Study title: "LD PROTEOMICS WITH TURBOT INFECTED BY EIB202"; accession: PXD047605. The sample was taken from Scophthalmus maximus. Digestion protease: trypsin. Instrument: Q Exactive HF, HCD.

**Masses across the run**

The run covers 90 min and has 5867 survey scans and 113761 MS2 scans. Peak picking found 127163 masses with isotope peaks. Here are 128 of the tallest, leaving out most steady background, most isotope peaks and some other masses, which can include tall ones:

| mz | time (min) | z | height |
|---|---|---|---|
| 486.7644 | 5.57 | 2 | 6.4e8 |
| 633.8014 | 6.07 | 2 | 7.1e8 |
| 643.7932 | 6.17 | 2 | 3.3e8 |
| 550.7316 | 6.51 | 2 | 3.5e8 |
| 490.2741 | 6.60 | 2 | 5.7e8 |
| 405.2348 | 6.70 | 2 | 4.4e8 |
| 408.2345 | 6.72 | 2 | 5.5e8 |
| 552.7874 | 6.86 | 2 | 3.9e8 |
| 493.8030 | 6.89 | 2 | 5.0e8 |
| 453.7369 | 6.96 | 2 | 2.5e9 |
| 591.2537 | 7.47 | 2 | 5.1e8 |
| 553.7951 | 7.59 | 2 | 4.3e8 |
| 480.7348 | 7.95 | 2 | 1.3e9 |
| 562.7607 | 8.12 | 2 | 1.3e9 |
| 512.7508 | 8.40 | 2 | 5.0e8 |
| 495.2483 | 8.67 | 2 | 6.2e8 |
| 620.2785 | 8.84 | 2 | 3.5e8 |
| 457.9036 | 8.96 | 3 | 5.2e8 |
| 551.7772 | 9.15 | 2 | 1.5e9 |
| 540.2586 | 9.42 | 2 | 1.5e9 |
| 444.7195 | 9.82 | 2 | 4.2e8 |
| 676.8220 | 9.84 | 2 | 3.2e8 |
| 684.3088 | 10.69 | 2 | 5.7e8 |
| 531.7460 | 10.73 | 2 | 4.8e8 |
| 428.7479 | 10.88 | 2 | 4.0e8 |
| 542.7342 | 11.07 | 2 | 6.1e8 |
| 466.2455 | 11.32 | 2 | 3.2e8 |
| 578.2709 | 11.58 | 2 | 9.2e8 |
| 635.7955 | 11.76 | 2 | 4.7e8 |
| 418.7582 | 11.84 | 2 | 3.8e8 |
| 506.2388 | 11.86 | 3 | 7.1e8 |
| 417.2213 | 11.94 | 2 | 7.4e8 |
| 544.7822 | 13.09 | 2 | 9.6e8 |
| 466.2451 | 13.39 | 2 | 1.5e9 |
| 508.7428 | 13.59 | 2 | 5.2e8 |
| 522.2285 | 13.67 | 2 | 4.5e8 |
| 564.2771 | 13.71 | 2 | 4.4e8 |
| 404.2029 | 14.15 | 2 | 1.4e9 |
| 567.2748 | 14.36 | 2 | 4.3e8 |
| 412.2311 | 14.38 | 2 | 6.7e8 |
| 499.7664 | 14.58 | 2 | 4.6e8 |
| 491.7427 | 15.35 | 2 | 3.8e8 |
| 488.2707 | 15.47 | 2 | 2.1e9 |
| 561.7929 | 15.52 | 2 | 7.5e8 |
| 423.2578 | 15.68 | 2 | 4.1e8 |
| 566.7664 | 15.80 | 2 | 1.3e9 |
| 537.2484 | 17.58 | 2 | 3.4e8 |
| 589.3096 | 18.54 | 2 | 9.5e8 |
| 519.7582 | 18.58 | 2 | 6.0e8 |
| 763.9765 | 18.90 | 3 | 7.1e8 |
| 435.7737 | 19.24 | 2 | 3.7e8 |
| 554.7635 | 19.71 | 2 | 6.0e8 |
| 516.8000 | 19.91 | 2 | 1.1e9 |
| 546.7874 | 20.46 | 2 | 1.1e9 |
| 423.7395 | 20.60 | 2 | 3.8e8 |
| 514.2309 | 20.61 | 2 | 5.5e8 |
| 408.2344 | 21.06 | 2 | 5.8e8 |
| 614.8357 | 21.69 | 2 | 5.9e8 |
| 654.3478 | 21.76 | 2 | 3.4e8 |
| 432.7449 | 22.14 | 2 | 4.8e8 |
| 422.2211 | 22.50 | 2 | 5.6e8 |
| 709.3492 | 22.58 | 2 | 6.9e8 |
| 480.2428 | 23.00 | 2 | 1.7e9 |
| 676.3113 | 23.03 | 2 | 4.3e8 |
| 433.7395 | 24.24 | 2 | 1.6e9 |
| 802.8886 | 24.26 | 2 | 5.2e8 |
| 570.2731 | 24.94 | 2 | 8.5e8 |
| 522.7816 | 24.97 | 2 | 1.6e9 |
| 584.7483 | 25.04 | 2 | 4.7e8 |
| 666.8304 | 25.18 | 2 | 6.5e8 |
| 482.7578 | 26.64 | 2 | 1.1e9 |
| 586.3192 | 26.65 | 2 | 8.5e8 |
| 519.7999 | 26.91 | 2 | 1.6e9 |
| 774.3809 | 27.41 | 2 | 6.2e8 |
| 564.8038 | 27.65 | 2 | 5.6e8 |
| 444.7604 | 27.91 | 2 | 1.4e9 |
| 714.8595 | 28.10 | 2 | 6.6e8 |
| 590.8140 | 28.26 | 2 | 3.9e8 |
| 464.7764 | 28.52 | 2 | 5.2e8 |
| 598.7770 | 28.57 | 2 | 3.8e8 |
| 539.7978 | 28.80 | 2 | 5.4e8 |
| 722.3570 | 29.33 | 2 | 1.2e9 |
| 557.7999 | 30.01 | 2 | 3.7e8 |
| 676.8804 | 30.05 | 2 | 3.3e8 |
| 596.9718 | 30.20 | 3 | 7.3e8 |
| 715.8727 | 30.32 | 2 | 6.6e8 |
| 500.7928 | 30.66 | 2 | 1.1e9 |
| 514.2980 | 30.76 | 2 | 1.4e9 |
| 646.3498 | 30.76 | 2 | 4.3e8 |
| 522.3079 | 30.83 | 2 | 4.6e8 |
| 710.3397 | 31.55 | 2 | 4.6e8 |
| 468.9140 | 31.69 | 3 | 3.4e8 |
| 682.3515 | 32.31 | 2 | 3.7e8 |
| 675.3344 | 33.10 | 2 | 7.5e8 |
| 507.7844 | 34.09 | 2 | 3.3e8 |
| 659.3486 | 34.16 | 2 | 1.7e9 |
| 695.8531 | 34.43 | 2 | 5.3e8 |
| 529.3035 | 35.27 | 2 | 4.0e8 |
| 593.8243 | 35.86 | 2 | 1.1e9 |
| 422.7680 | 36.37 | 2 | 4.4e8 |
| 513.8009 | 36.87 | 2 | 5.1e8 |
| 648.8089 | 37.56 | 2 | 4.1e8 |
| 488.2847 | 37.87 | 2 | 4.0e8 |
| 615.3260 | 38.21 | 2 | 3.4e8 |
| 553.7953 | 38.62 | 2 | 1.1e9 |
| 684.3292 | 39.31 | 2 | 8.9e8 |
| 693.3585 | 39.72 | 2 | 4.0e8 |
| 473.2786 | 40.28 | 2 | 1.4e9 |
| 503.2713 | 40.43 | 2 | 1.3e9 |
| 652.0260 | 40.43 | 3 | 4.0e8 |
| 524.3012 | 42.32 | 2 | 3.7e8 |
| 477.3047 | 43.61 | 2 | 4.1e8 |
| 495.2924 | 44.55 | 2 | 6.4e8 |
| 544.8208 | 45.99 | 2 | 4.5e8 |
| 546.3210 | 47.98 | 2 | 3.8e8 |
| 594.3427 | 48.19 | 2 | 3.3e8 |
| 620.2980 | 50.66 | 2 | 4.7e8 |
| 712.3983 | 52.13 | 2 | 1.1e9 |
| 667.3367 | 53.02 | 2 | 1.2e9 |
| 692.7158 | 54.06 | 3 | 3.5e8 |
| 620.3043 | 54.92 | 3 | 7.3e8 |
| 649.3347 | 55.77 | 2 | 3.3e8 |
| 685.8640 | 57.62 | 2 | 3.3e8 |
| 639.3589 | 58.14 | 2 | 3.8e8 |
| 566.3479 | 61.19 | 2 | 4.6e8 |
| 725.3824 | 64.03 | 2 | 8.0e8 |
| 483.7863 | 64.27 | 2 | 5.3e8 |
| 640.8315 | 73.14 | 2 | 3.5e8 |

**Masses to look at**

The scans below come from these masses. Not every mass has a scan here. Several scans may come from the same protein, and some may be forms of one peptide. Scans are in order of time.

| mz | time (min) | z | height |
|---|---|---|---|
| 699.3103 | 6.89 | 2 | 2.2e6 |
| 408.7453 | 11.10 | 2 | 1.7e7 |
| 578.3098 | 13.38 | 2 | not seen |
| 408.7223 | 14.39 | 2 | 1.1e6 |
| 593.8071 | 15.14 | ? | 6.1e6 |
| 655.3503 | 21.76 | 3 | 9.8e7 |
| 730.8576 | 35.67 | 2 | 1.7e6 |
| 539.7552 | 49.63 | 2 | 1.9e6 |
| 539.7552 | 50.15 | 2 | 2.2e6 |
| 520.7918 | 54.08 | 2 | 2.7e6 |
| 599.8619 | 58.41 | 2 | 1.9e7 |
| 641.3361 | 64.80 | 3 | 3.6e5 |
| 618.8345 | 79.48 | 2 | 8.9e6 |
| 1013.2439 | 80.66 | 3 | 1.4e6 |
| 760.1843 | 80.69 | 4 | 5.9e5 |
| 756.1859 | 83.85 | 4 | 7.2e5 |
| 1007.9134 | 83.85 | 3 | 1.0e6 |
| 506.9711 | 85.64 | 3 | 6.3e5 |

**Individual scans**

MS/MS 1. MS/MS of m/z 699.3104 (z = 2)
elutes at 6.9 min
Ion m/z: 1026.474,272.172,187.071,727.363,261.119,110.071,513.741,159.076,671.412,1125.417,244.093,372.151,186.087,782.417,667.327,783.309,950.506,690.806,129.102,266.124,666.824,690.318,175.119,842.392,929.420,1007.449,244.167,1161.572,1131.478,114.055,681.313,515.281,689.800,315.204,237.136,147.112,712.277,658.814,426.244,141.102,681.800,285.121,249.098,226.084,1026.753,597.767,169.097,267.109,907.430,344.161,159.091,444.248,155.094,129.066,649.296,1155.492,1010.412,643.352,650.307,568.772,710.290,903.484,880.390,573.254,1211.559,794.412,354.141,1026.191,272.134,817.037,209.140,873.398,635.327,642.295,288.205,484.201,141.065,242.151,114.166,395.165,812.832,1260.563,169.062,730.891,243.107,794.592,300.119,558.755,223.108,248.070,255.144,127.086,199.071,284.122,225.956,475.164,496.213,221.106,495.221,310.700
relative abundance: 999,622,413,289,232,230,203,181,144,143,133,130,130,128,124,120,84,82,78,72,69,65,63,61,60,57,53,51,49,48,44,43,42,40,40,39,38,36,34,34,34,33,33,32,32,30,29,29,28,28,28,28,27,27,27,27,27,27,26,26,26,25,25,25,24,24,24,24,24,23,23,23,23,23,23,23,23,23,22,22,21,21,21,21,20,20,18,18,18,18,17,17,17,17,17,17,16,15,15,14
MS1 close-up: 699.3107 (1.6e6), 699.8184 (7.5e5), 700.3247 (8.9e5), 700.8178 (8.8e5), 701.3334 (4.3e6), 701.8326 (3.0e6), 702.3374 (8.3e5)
Ions assigned: 129.066 internal-AG; 129.102 y1-18; 141.102 internal-AP-28; 147.112 y1; 159.076 a2; 169.062 b2-18; 169.097 internal-AP; 186.087 internal-GQ; 187.071 b2; 226.084 b3-18; 244.093 b3; 244.167 y2; 284.122 internal-PDA; 300.119 internal-PSD; 315.204 y3; 354.141 b4-18; 372.151 b4; 444.248 y4; 484.201 internal-PDAEA; 513.741 y10^2; 515.281 y5; 568.772 y11-18^2; 597.767 y12-17^2; 690.318 prec-18^2; 690.806 prec-17^2; 727.363 y7; 842.392 y8; 929.420 y9; 1026.474 y10; 1211.559 y12
Possible identities:
1) DAGQPSDPDAEAPK, 99%
Source protein: Immunoglobulin-binding protein 1 (igbp1, A0A6A4RQ17)
Probable second peptide in the scan: HQEEWNADDPR, 2+, precursor 698.80. Ions: 175.119 y1; 266.124 b2; 272.172 y2; 395.165 b3; 710.290 b5; 1125.417 b9; 1131.478 y9

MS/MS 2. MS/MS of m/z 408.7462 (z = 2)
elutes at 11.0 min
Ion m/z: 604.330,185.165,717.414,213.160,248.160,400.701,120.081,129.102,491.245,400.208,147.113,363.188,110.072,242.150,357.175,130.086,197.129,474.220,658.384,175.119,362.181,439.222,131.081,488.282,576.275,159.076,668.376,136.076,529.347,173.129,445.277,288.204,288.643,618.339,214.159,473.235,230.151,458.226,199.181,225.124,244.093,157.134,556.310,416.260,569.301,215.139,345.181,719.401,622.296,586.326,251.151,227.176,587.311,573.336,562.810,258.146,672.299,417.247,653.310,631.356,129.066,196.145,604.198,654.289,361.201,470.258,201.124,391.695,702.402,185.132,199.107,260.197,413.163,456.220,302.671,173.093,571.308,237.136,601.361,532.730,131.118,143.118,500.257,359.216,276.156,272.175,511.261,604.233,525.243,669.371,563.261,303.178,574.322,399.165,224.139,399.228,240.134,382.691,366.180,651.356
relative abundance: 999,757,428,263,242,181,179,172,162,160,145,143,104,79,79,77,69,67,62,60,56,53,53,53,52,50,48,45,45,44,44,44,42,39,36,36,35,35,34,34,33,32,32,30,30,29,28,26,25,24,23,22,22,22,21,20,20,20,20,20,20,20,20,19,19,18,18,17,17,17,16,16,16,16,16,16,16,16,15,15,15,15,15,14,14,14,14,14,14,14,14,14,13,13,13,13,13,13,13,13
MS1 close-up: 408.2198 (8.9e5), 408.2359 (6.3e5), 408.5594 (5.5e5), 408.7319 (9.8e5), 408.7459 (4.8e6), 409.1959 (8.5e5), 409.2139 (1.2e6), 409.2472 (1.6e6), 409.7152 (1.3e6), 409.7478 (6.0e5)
Ions assigned: 129.102 y1-18; 130.086 y1-17; 147.113 y1; 185.165 a2; 199.181 internal-LL-28; 213.160 b2; 227.176 internal-LL; 230.151 y2-18; 242.150 internal-LQ; 244.093 internal-QD; 248.160 y2; 302.671 y5^2; 345.181 y3-18; 357.175 internal-LQD; 363.188 y3; 458.226 internal-LQDT; 470.258 internal-LLQD; 473.235 y4-18; 474.220 y4-17; 491.245 y4; 604.330 y5; 717.414 y6
Possible identities:
1) VLLQDTK, 95%
Source protein: Uncharacterized protein (si:ch211-1a19.3, A0A8D3B3J5)
Probable second peptide in the scan: VHEQQLAEIR, 3+, precursor 408.22. Ions: 175.119 y1; 237.136 b2; 288.204 y2; 366.180 b3; 417.247 y3; 488.282 y4; 622.296 b5

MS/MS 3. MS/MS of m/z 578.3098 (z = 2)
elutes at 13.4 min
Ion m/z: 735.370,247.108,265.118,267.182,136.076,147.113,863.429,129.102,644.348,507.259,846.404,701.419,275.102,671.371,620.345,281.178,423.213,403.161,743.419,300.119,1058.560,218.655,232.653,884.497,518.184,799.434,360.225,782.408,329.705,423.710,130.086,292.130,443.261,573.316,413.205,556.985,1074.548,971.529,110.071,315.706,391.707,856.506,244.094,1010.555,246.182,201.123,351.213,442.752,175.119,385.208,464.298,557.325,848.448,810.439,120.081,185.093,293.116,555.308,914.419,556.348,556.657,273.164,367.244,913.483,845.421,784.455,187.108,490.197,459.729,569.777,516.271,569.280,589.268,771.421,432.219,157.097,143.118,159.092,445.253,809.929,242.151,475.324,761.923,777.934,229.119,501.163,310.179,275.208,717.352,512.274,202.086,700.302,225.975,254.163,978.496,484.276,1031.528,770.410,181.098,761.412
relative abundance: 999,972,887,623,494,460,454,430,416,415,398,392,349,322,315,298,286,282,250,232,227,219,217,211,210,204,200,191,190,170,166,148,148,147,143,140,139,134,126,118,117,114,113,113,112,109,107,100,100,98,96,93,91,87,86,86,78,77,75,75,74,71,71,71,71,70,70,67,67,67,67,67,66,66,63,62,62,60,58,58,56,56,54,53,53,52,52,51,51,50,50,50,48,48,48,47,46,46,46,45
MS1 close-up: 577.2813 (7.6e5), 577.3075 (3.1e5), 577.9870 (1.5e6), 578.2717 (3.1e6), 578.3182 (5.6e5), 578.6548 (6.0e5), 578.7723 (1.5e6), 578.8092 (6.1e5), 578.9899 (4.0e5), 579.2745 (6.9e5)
Ions assigned: 157.097 a2; 175.119 y1; 185.093 b2; 300.119 b3; 385.208 a4; 413.205 b4; 445.253 y4; 484.276 a5; 512.274 b5; 573.316 y5; 644.348 y6; 743.419 y7; 782.408 b8; 856.506 y8; 971.529 y9; 1058.560 y10
Possible identities:
1) PSDLVAQAAQR, 90%
Source protein: Immunoglobulin-binding protein 1 (igbp1, A0A6A4RQ17)

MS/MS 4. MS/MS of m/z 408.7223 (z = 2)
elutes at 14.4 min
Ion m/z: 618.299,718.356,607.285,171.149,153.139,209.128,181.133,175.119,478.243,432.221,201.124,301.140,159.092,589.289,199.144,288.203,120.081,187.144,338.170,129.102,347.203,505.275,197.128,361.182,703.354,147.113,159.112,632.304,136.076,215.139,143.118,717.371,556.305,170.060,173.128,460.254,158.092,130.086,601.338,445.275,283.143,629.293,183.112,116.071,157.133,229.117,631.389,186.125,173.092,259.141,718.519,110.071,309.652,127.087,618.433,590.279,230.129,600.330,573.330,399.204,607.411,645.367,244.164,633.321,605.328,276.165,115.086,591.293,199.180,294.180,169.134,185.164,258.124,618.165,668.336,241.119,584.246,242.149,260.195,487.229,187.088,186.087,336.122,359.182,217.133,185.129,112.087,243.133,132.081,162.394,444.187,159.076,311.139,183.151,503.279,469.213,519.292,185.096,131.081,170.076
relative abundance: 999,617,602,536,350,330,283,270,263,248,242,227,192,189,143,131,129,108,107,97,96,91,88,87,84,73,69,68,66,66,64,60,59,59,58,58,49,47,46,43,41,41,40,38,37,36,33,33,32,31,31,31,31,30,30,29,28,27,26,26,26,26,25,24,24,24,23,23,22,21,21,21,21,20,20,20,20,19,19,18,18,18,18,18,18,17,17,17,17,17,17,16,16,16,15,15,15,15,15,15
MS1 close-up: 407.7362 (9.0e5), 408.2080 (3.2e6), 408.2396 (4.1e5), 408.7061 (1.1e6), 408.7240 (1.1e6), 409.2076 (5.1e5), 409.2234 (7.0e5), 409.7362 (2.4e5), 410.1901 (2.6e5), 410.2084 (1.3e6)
Ions assigned: 112.087 imm. R-17; 158.092 y1-17; 159.092 imm. W; 171.149 a2; 175.119 y1; 181.133 b2-18; 199.144 b2; 301.140 y5-17^2; 309.652 y5^2; 359.182 y6^2; 361.182 y3; 432.221 y4; 444.187 internal-WAAD; 618.299 y5; 717.371 y6
Possible identities:
1) VVWAADR, 50%
Source protein: Uncharacterized protein (si:ch211-1a19.3, A0A8D3B3J5), if the peptide is right

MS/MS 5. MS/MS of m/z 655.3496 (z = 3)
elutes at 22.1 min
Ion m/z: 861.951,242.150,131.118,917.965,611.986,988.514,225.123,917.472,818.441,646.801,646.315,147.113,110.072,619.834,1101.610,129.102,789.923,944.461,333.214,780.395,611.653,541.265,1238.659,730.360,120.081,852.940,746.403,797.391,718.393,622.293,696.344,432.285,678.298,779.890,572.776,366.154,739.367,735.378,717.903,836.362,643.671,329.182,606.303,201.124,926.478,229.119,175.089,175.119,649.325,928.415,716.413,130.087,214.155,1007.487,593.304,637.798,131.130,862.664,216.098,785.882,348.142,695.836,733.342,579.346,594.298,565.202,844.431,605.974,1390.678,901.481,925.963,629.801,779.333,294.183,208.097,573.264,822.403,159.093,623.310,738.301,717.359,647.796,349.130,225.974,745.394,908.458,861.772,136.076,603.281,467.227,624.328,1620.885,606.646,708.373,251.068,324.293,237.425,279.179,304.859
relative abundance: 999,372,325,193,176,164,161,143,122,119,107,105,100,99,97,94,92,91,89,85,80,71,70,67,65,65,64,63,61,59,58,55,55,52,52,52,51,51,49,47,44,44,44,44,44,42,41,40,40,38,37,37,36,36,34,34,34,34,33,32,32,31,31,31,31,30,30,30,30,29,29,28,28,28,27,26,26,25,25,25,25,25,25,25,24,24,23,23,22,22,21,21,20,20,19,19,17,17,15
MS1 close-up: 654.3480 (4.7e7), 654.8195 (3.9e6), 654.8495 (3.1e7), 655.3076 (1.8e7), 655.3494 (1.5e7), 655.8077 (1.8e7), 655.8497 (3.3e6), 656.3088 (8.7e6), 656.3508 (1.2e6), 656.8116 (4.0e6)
Ions assigned: 110.072 imm. H; 120.081 imm. F; 129.102 y1-18; 130.087 y1-17; 147.113 y1; 201.124 internal-IS; 214.155 a2; 216.098 internal-QS; 225.123 b2-17; 242.150 b2; 329.182 b3; 333.214 y3; 432.285 y4; 579.346 y5; 619.834 y11^2; 708.373 b8-18; 716.413 y6; 717.903 y13^2; 746.403 y14^2; 789.923 y15^2; 818.441 y16^2; 852.940 y17-18^2; 861.951 y17^2; 901.481 y8; 917.472 y18-17^2; 925.963 y18^2; 988.514 y9; 1101.610 y10; 1238.659 y11
Possible identities:
1) LQSGSGPVHISGQHFVSVK, 99%
Source protein: Nucleophosmin (npm1b, A0A8D3BTP0)

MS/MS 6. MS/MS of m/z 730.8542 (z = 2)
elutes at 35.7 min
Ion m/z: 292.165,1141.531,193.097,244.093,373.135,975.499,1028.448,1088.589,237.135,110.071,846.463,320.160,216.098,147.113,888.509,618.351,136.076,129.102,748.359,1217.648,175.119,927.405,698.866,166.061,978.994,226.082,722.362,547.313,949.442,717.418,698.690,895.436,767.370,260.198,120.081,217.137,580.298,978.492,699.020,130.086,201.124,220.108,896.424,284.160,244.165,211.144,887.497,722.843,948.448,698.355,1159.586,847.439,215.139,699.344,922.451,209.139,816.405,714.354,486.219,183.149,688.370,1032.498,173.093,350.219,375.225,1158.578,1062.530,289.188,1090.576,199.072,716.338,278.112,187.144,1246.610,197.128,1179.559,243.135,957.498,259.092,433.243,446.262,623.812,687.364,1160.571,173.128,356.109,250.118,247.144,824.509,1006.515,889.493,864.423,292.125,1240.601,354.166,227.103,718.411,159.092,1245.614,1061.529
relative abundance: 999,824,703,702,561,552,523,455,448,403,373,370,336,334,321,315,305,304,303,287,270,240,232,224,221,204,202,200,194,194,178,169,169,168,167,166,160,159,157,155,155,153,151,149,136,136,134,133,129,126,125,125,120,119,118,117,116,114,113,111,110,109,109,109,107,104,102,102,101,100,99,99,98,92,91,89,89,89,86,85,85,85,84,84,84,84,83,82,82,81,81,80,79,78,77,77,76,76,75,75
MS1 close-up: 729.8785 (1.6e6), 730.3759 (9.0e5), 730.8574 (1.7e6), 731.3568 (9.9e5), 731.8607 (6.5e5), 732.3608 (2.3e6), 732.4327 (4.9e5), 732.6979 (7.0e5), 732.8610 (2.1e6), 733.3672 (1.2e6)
Ions assigned: 129.102 y1-18; 130.086 y1-17; 147.113 y1; 216.098 a2; 226.082 b2-18; 244.093 b2; 260.198 y2; 356.109 b3-17; 373.135 b3; 375.225 y3; 446.262 y4; 486.219 b4; 547.313 y5; 618.351 y6; 717.418 y7; 846.463 y8; 957.498 y9-18; 975.499 y9; 1088.589 y10; 1217.648 y11
Possible identities:
1) NEELEEVATADLK, 90%
Source protein: Immunoglobulin-binding protein 1 (igbp1, A0A6A4RQ17)

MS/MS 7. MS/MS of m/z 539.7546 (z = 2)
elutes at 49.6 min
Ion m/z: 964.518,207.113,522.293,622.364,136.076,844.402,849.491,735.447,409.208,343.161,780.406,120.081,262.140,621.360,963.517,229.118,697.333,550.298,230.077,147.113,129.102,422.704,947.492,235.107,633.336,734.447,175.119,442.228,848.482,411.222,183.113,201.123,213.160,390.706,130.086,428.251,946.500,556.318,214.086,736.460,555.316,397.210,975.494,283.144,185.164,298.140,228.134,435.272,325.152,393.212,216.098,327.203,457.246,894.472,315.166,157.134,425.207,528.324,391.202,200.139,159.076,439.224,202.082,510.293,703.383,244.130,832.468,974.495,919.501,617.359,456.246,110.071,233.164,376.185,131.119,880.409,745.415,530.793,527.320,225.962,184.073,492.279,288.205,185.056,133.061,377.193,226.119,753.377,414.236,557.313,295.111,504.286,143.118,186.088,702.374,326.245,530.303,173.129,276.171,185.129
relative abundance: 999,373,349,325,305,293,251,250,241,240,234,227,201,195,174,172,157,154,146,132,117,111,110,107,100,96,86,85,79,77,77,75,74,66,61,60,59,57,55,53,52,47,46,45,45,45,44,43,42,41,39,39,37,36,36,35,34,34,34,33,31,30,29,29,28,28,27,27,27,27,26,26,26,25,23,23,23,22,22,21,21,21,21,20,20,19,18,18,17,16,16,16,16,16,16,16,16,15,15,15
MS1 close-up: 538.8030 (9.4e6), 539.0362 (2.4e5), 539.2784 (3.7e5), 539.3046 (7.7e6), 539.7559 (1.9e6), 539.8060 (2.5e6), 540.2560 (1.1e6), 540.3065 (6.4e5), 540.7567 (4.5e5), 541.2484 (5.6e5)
Ions assigned: 120.081 imm. F; 136.076 imm. Y; 175.119 y1; 207.113 a2; 235.107 b2; 288.205 y2; 376.185 internal-DFL; 390.706 y6-64^2; 422.704 y6^2; 435.272 y3; 550.298 y4; 633.336 y5-64; 697.333 y5; 780.406 y6-64; 844.402 y6
Possible identities:
1) AYFM[+15.9949]DFLR, 99%
Source protein: Immunoglobulin-binding protein 1 (igbp1, A0A6A4RQ17)

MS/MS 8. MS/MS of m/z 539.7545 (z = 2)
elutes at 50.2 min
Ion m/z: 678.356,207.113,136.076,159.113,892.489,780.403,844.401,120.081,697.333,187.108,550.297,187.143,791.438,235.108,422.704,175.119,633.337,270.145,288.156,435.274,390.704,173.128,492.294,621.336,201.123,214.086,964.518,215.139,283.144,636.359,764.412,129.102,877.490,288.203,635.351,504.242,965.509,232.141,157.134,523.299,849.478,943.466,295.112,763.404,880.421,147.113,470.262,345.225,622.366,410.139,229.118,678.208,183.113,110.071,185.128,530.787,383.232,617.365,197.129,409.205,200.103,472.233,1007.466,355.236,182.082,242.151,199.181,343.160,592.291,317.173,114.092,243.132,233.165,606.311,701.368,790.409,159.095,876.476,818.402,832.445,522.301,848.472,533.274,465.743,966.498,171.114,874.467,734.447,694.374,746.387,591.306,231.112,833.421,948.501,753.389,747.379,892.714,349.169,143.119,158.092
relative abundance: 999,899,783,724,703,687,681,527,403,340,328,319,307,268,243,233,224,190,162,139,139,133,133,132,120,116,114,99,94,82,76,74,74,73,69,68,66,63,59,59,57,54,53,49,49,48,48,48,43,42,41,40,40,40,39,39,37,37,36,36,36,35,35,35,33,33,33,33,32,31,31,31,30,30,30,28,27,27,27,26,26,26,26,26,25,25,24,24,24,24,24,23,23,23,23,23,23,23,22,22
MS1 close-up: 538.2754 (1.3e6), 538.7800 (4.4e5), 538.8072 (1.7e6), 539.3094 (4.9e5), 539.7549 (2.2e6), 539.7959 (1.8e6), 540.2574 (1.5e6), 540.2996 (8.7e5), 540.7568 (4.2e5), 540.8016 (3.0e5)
The same precursor as scan 7. Recurring here: that scan's b2, y1, y2, y3, y4, y5, y6 and y6^2.
Ions assigned: 120.081 imm. F; 136.076 imm. Y; 158.092 y1-17; 175.119 y1; 207.113 a2; 235.108 b2; 288.203 y2; 317.173 y5-64^2; 349.169 y5^2; 390.704 y6-64^2; 410.139 internal-FM[+15.9949]D; 422.704 y6^2; 435.274 y3; 472.233 y7-64^2; 504.242 y7^2; 533.274 y4-17; 550.297 y4; 633.337 y5-64; 697.333 y5; 780.403 y6-64; 844.401 y6; 943.466 y7-64; 1007.466 y7
Possible identities:
1) AYFM[+15.9949]DFLR, 99%
Source protein: Immunoglobulin-binding protein 1 (igbp1, A0A6A4RQ17)

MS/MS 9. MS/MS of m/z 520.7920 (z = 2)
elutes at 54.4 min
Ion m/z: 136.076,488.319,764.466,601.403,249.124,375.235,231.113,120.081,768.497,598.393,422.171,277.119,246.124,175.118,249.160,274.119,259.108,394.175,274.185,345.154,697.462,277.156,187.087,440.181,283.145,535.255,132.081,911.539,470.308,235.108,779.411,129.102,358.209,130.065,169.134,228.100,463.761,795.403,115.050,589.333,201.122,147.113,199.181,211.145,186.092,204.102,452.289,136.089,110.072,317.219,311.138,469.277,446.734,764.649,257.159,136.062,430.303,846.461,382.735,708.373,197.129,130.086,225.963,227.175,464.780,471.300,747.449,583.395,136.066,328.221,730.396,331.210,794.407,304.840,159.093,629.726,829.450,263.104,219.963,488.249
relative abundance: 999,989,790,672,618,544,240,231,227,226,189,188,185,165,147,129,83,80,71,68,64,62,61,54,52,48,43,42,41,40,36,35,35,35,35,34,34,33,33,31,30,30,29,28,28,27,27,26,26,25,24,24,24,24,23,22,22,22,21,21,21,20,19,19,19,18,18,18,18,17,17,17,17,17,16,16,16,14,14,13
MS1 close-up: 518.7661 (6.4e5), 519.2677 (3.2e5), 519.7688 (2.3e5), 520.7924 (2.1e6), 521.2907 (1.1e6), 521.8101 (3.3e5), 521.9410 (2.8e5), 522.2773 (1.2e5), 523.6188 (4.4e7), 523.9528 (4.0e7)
Ions assigned: 120.081 imm. F; 136.076 imm. Y; 175.118 y1; 199.181 internal-LL-28; 201.122 internal-TV; 227.175 internal-LL; 249.124 a2; 249.160 internal-YL-28; 257.159 y2-17; 259.108 b2-18; 274.185 y2; 277.119 b2; 277.156 internal-YL; 283.145 internal-FY-28; 311.138 internal-FY; 328.221 internal-LLT; 358.209 y3-17; 375.235 y3; 382.735 y6^2; 422.171 b3-18; 440.181 b3; 470.308 y4-18; 488.319 y4; 535.255 b4-18; 583.395 y5-18; 601.403 y5; 764.466 y6; 911.539 y7
Possible identities:
1) EFYLLTVR, 99%
Source protein: Immunoglobulin-binding protein 1 (igbp1, A0A6A4RQ17)

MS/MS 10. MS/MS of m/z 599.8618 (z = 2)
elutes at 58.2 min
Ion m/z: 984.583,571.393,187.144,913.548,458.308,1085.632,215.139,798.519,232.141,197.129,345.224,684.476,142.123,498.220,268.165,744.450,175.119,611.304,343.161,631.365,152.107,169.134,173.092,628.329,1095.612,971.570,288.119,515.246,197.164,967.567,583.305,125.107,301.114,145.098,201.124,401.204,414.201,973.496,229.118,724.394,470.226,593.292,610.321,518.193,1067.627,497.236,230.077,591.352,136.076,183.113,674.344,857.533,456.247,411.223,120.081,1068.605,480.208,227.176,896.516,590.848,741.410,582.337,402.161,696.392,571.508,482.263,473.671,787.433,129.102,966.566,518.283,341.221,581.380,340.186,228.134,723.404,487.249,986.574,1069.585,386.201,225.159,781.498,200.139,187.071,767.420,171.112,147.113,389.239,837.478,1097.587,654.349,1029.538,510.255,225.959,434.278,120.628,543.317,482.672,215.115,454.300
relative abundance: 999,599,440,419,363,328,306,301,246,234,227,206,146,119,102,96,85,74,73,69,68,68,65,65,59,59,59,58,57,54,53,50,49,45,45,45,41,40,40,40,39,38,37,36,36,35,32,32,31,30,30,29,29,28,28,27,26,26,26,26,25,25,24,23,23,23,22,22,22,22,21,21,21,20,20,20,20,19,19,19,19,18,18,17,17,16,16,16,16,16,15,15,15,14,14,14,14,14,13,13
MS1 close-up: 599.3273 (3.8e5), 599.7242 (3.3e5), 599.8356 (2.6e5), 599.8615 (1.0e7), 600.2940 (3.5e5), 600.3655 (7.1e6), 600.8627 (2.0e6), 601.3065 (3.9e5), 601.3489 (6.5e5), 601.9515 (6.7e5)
Ions assigned: 145.098 internal-TA-28; 171.112 internal-LG; 173.092 internal-TA; 175.119 y1; 187.071 internal-AD; 187.144 a2; 197.129 b2-18; 200.139 internal-NL-28; 215.115 y2-17; 215.139 b2; 227.176 internal-LL; 228.134 internal-NL; 230.077 internal-DN; 232.141 y2; 268.165 b3-18; 288.119 internal-TAD; 301.114 internal-ADN; 343.161 internal-DNL; 345.224 y3; 401.204 b4; 402.161 internal-TADN; 414.201 internal-ADNL; 454.300 internal-NLLL; 456.247 internal-DNLL; 458.308 y4; 487.249 a5; 497.236 b5-18; 498.220 b5-17; 515.246 b5; 543.317 y10^2; 571.393 y5; 591.352 prec-17^2; 610.321 b6-18; 611.304 b6-17; 628.329 b6; 684.476 y6; 723.404 b7-18; 724.394 b7-17; 741.410 b7; 781.498 y7-17; 798.519 y7; 837.478 b8-17; 896.516 y8-17; 913.548 y8; 966.566 y9-18; 984.583 y9; 1067.627 y10-18; 1068.605 y10-17; 1085.632 y10
Possible identities:
1) LTADNLLLLGR, 99%
Source protein: Uncharacterized protein (si:ch211-1a19.3, A0A8D3B3J5)

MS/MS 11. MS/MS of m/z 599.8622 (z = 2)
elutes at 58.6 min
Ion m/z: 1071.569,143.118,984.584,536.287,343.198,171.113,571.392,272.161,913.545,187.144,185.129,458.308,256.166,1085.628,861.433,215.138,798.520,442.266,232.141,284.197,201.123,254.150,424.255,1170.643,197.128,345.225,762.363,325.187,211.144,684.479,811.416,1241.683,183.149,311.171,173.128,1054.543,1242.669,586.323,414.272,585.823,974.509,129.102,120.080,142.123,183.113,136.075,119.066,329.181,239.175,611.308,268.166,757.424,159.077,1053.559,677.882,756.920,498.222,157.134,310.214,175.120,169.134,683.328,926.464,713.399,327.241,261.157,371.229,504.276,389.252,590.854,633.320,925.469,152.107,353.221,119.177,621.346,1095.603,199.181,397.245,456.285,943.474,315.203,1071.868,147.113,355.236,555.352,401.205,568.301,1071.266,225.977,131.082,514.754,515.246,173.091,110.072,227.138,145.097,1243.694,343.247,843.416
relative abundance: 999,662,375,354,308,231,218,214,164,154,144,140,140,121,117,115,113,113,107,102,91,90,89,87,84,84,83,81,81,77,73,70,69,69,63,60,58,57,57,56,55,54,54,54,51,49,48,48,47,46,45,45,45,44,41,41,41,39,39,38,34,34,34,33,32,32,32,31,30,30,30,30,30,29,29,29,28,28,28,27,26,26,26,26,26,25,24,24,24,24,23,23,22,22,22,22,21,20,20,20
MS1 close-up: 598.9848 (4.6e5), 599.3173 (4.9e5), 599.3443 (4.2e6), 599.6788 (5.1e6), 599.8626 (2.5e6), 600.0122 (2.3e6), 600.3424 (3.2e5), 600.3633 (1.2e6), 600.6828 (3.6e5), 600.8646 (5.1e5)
The same precursor as scan 10 and at about the same time. The peaks in common include scan 10's y3, y4, y5, y6, y7, y8, y9 and y10.
Ions assigned: 175.120 y1; 187.144 a2; 197.128 b2-18; 215.138 b2; 232.141 y2; 268.166 b3-18; 345.225 y3; 401.205 b4; 458.308 y4; 498.222 b5-17; 515.246 b5; 571.392 y5; 590.854 prec-18^2; 611.308 b6-17; 684.479 y6; 798.520 y7; 913.545 y8; 984.584 y9; 1085.628 y10
Possible identities:
1) LTADNLLLLGR, 99%
Source protein: Uncharacterized protein (si:ch211-1a19.3, A0A8D3B3J5)
Probable second peptide in the scan: GIISALAVPLVEEDKNK, 3+, precursor 599.34. Ions: 147.113 y1; 171.113 b2; 261.157 y2; 284.197 b3; 371.229 b4; 389.252 y3; 442.266 b5; 504.276 y4; 555.352 b6; 633.320 y5; 762.363 y6; 861.433 y7; 974.509 y8; 1071.569 y9; 1170.643 y10

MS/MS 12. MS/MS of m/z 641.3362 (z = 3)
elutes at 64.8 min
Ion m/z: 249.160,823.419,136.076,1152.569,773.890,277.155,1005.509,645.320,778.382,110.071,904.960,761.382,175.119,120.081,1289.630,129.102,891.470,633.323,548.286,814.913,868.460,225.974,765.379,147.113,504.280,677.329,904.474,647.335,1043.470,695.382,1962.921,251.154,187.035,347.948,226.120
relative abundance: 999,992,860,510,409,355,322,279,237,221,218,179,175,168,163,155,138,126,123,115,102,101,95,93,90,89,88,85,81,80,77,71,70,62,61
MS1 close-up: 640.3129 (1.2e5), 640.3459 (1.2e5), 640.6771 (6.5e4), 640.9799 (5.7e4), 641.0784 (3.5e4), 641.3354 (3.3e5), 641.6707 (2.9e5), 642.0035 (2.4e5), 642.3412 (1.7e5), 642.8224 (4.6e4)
Ions assigned: 110.071 imm. H; 120.081 imm. F; 136.076 imm. Y; 175.119 y1; 249.160 a2; 277.155 b2; 548.286 y4; 645.320 y10^2; 677.329 y5; 765.379 y13-17^2; 773.890 y13^2; 778.382 y6; 814.913 y14-17^2; 823.419 y14^2; 891.470 y7; 904.960 y15^2; 1005.509 y8; 1152.569 y9; 1289.630 y10
Possible identities:
1) LYVGSLHFNITEEMLR, 99%
Source protein: RNA binding motif protein 39b (rbm39b, A0A8D3AFT5)

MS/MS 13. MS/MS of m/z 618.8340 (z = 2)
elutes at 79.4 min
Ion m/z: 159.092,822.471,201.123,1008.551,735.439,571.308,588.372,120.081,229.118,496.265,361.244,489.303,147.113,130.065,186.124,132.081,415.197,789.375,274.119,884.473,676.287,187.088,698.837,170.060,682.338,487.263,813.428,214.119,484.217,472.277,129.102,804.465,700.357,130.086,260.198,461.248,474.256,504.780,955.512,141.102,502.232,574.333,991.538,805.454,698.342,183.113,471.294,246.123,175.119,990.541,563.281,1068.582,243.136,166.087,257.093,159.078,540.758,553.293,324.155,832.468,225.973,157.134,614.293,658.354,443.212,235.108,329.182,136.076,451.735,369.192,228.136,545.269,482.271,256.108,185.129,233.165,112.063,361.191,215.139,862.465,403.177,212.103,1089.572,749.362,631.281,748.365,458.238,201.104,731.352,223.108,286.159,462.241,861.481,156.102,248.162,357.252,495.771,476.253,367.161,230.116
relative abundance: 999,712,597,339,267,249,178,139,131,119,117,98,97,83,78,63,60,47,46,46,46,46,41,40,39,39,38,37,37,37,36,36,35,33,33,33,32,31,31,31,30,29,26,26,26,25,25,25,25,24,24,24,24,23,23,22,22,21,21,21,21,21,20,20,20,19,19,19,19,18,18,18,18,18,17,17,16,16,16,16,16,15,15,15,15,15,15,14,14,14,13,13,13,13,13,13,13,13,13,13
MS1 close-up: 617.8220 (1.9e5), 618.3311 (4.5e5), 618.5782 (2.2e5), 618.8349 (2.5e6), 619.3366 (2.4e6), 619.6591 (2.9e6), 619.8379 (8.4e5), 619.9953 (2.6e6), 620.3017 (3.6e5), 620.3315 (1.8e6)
Ions assigned: 120.081 imm. F; 129.102 y1-18; 130.086 y1-17; 147.113 y1; 159.092 imm. W; 201.123 a2; 212.103 internal-QT-18; 215.139 internal-TL; 228.136 internal-VQ; 229.118 b2; 230.116 internal-QT; 235.108 internal-SF; 246.123 internal-WS-28; 256.108 internal-WS-18; 260.198 y2; 274.119 internal-WS; 329.182 internal-VQT; 361.244 y3; 415.197 b3; 471.294 y4-18; 472.277 y4-17; 476.253 internal-FVQT; 484.217 b4-18; 489.303 y4; 495.771 y8-18^2; 496.265 y8-17^2; 502.232 b4; 504.780 y8^2; 588.372 y5; 735.439 y6; 748.365 b6; 804.465 y7-18; 822.471 y7; 990.541 y8-18; 991.538 y8-18 13C; 1008.551 y8
Possible identities:
1) DLWSFVQTLK, 99%
Source protein: Nucleophosmin (npm1b, A0A8D3BTP0)
Probable second peptide in the scan: NVFDEAILAALEPPETK, 3+, precursor 619.66. Ions: 214.119 b2; 248.162 y2; 474.256 y4; 571.308 y5; 789.375 b7; 884.473 y8; 955.512 y9

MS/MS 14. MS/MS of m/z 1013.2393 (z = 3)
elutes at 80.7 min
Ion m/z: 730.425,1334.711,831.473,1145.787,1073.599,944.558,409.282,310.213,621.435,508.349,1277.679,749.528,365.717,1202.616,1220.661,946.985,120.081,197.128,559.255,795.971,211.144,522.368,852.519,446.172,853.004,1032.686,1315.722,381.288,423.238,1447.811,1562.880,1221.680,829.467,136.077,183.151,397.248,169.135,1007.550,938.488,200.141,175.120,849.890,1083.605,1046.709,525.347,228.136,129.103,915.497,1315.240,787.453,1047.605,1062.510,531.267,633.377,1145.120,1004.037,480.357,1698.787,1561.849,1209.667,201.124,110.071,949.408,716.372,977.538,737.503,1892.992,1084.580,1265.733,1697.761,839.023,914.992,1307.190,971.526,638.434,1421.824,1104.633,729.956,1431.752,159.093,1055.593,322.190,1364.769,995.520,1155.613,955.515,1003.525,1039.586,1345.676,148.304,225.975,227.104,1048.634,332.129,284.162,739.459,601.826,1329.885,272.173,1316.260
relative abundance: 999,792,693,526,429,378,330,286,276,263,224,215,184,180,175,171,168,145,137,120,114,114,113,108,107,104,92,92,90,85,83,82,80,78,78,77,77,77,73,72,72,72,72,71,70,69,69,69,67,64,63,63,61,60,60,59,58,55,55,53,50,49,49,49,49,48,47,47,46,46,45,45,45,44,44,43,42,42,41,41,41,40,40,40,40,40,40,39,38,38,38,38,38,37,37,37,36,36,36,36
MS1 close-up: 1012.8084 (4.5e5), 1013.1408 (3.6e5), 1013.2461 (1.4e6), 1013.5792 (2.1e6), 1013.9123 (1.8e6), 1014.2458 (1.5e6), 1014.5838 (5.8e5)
Ions assigned: 120.081 imm. F; 169.135 a2; 175.120 y1; 183.151 internal-PL-28; 197.128 b2; 200.141 internal-NL-28; 211.144 internal-PL; 228.136 internal-NL; 284.162 internal-PSV; 310.213 b3; 322.190 y2; 332.129 internal-PSM[+15.9949]; 365.717 y6^2; 381.288 a4; 397.248 internal-PSVL; 409.282 b4; 423.238 y3; 446.172 internal-PSM[+15.9949]N; 480.357 a5; 508.349 b5; 522.368 internal-PLVVL; 559.255 internal-PSM[+15.9949]NL; 601.826 y10-18^2; 621.435 b6; 633.377 y5; 729.956 b14-18^2; 730.425 y6; 749.528 b7; 787.453 b15-17^2; 795.971 b15^2; 831.473 y7; 852.519 b16^2; 914.992 y17-64^2; 915.497 y17-64^2 13C; 944.558 y8; 946.985 y17^2; 971.526 y18-64^2; 1003.525 y18^2; 1007.550 prec-17^3; 1032.686 b10; 1047.605 b20^2; 1055.593 y9-18; 1073.599 y9; 1145.120 y21^2; 1145.787 b11; 1220.661 y10; 1277.679 y11; 1315.240 y24^2; 1334.711 y12; 1364.769 y25^2; 1447.811 y13; 1561.849 y14; 1892.992 y17
Possible identities:
1) VPLVVLKPSVLPSM[+15.9949]NLGGFEITPPITFR, 99%
Source protein: Nucleophosmin (npm1b, A0A8D3BTP0)

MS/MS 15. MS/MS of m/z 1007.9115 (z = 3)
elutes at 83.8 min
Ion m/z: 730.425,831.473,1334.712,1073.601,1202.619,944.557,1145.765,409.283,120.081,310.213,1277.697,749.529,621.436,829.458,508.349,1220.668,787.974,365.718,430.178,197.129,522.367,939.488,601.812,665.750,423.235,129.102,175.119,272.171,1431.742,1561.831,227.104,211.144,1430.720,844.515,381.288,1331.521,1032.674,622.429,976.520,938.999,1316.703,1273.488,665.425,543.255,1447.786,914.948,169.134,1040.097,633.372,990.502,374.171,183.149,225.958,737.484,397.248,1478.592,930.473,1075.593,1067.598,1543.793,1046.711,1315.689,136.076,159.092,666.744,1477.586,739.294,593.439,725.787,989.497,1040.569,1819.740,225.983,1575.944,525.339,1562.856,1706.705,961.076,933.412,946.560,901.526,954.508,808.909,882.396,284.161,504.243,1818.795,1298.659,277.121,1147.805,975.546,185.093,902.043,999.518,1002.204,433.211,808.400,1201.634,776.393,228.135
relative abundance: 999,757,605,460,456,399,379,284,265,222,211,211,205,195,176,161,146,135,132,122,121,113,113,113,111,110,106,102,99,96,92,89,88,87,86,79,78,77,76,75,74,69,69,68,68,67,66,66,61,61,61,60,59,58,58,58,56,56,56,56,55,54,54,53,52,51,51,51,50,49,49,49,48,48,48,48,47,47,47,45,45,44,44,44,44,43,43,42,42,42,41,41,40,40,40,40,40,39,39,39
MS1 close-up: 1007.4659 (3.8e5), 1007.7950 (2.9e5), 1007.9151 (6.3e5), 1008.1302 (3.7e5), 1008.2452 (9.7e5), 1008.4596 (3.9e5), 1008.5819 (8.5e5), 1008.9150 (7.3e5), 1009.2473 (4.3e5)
Against scan 14, the neutral mass is about 15.98 Da lighter. Shared peaks include scan 14's y7, y8, y9, y10, y11, y12, y13 and y14. Shifted by that mass, divided by the ion's charge: that scan's b15^2 to 787.974, b16^2 to 844.515.
Ions assigned: 120.081 imm. F; 169.134 a2; 175.119 y1; 183.149 internal-PL-28; 185.093 internal-PS; 197.129 b2; 211.144 internal-PL; 228.135 internal-NL; 277.121 internal-FE; 284.161 internal-PSV; 310.213 b3; 365.718 y6^2; 381.288 a4; 397.248 internal-PSVL; 409.283 b4; 423.235 y3; 430.178 internal-PSMN; 508.349 b5; 522.367 internal-PLVVL; 593.439 a6; 621.436 b6; 633.372 y5; 665.425 b13^2; 730.425 y6; 749.529 b7; 787.974 b15^2; 831.473 y7; 844.515 b16^2; 901.526 b18^2; 930.473 y17-17^2; 944.557 y8; 1032.674 b10; 1073.601 y9; 1145.765 b11; 1220.668 y10; 1277.697 y11; 1316.703 y12-18; 1334.712 y12; 1447.786 y13; 1561.831 y14
Possible identities:
1) VPLVVLKPSVLPSMNLGGFEITPPITFR, 99%
Source protein: Nucleophosmin (npm1b, A0A8D3BTP0)

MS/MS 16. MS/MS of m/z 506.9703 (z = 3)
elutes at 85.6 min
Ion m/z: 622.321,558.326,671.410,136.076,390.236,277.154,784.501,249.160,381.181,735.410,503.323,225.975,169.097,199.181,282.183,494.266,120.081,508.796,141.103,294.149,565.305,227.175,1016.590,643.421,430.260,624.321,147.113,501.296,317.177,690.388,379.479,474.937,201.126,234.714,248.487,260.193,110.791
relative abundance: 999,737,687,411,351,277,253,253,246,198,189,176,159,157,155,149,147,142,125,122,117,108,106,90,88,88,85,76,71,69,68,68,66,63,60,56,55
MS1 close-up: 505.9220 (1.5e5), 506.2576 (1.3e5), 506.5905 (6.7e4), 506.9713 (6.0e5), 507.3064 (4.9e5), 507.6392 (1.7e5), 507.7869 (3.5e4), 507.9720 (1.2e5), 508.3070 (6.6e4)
Ions assigned: 136.076 imm. Y; 141.103 internal-PA-28; 147.113 y1; 169.097 internal-PA; 199.181 internal-LL-28; 201.126 internal-LS; 227.175 internal-LL; 249.160 a2; 277.154 b2; 282.183 internal-LPA; 294.149 y2; 381.181 y3; 390.236 b3; 494.266 y4; 501.296 prec-17^3; 503.323 b4; 508.796 y10^2; 558.326 y6-64; 565.305 y5; 622.321 y6; 643.421 a6; 671.410 b6; 735.410 y7; 784.501 b7; 1016.590 y10
Possible identities:
1) YLLLPALLGALSM[+15.9949]K, 99%
Source protein: Immunoglobulin-binding protein 1 (igbp1, A0A6A4RQ17)

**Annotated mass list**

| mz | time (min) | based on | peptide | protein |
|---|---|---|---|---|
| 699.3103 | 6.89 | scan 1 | DAGQPSDPDAEAPK | igbp1 |
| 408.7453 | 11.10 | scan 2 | VLLQDTK | si:ch211-1a19.3 |
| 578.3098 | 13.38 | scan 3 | PSDLVAQAAQR | igbp1 |
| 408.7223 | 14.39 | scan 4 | VVWAADR (uncertain) | si:ch211-1a19.3, if the peptide is right |
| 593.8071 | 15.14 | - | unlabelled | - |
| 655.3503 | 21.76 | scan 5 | LQSGSGPVHISGQHFVSVK | npm1b |
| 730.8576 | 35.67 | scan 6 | NEELEEVATADLK | igbp1 |
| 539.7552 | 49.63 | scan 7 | AYFM[+15.9949]DFLR | igbp1 |
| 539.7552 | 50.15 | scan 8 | AYFM[+15.9949]DFLR | igbp1 |
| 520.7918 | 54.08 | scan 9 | EFYLLTVR | igbp1 |
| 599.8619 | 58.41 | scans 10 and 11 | LTADNLLLLGR | si:ch211-1a19.3 |
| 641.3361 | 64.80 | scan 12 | LYVGSLHFNITEEMLR | rbm39b |
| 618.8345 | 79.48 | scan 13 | DLWSFVQTLK | npm1b |
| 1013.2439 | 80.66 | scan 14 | VPLVVLKPSVLPSM[+15.9949]NLGGFEITPPITFR | npm1b |
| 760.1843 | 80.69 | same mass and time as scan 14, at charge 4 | VPLVVLKPSVLPSM[+15.9949]NLGGFEITPPITFR | npm1b |
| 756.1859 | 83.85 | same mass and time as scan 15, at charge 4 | VPLVVLKPSVLPSMNLGGFEITPPITFR | npm1b |
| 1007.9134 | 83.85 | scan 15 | VPLVVLKPSVLPSMNLGGFEITPPITFR | npm1b |
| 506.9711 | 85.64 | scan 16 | YLLLPALLGALSM[+15.9949]K | igbp1 |

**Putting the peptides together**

- Scans 1, 3, 6, 7, 8, 9 and 16: 6 peptides of Immunoglobulin-binding protein 1 (igbp1, A0A6A4RQ17). These scans cover residues 9-22, 76-102, 118-125, 164-174 and 210-217 of its 360 residues.
- Scans 2, 10 and 11: 2 peptides of Uncharacterized protein (si:ch211-1a19.3, A0A8D3B3J5). These scans cover residues 47-53 and 84-94 of its 240 residues. Scan 4 may belong here too.
- Scans 5, 13, 14 and 15: 3 peptides of Nucleophosmin (npm1b, A0A8D3BTP0). These scans cover residues 79-125 and 289-298 of its 302 residues.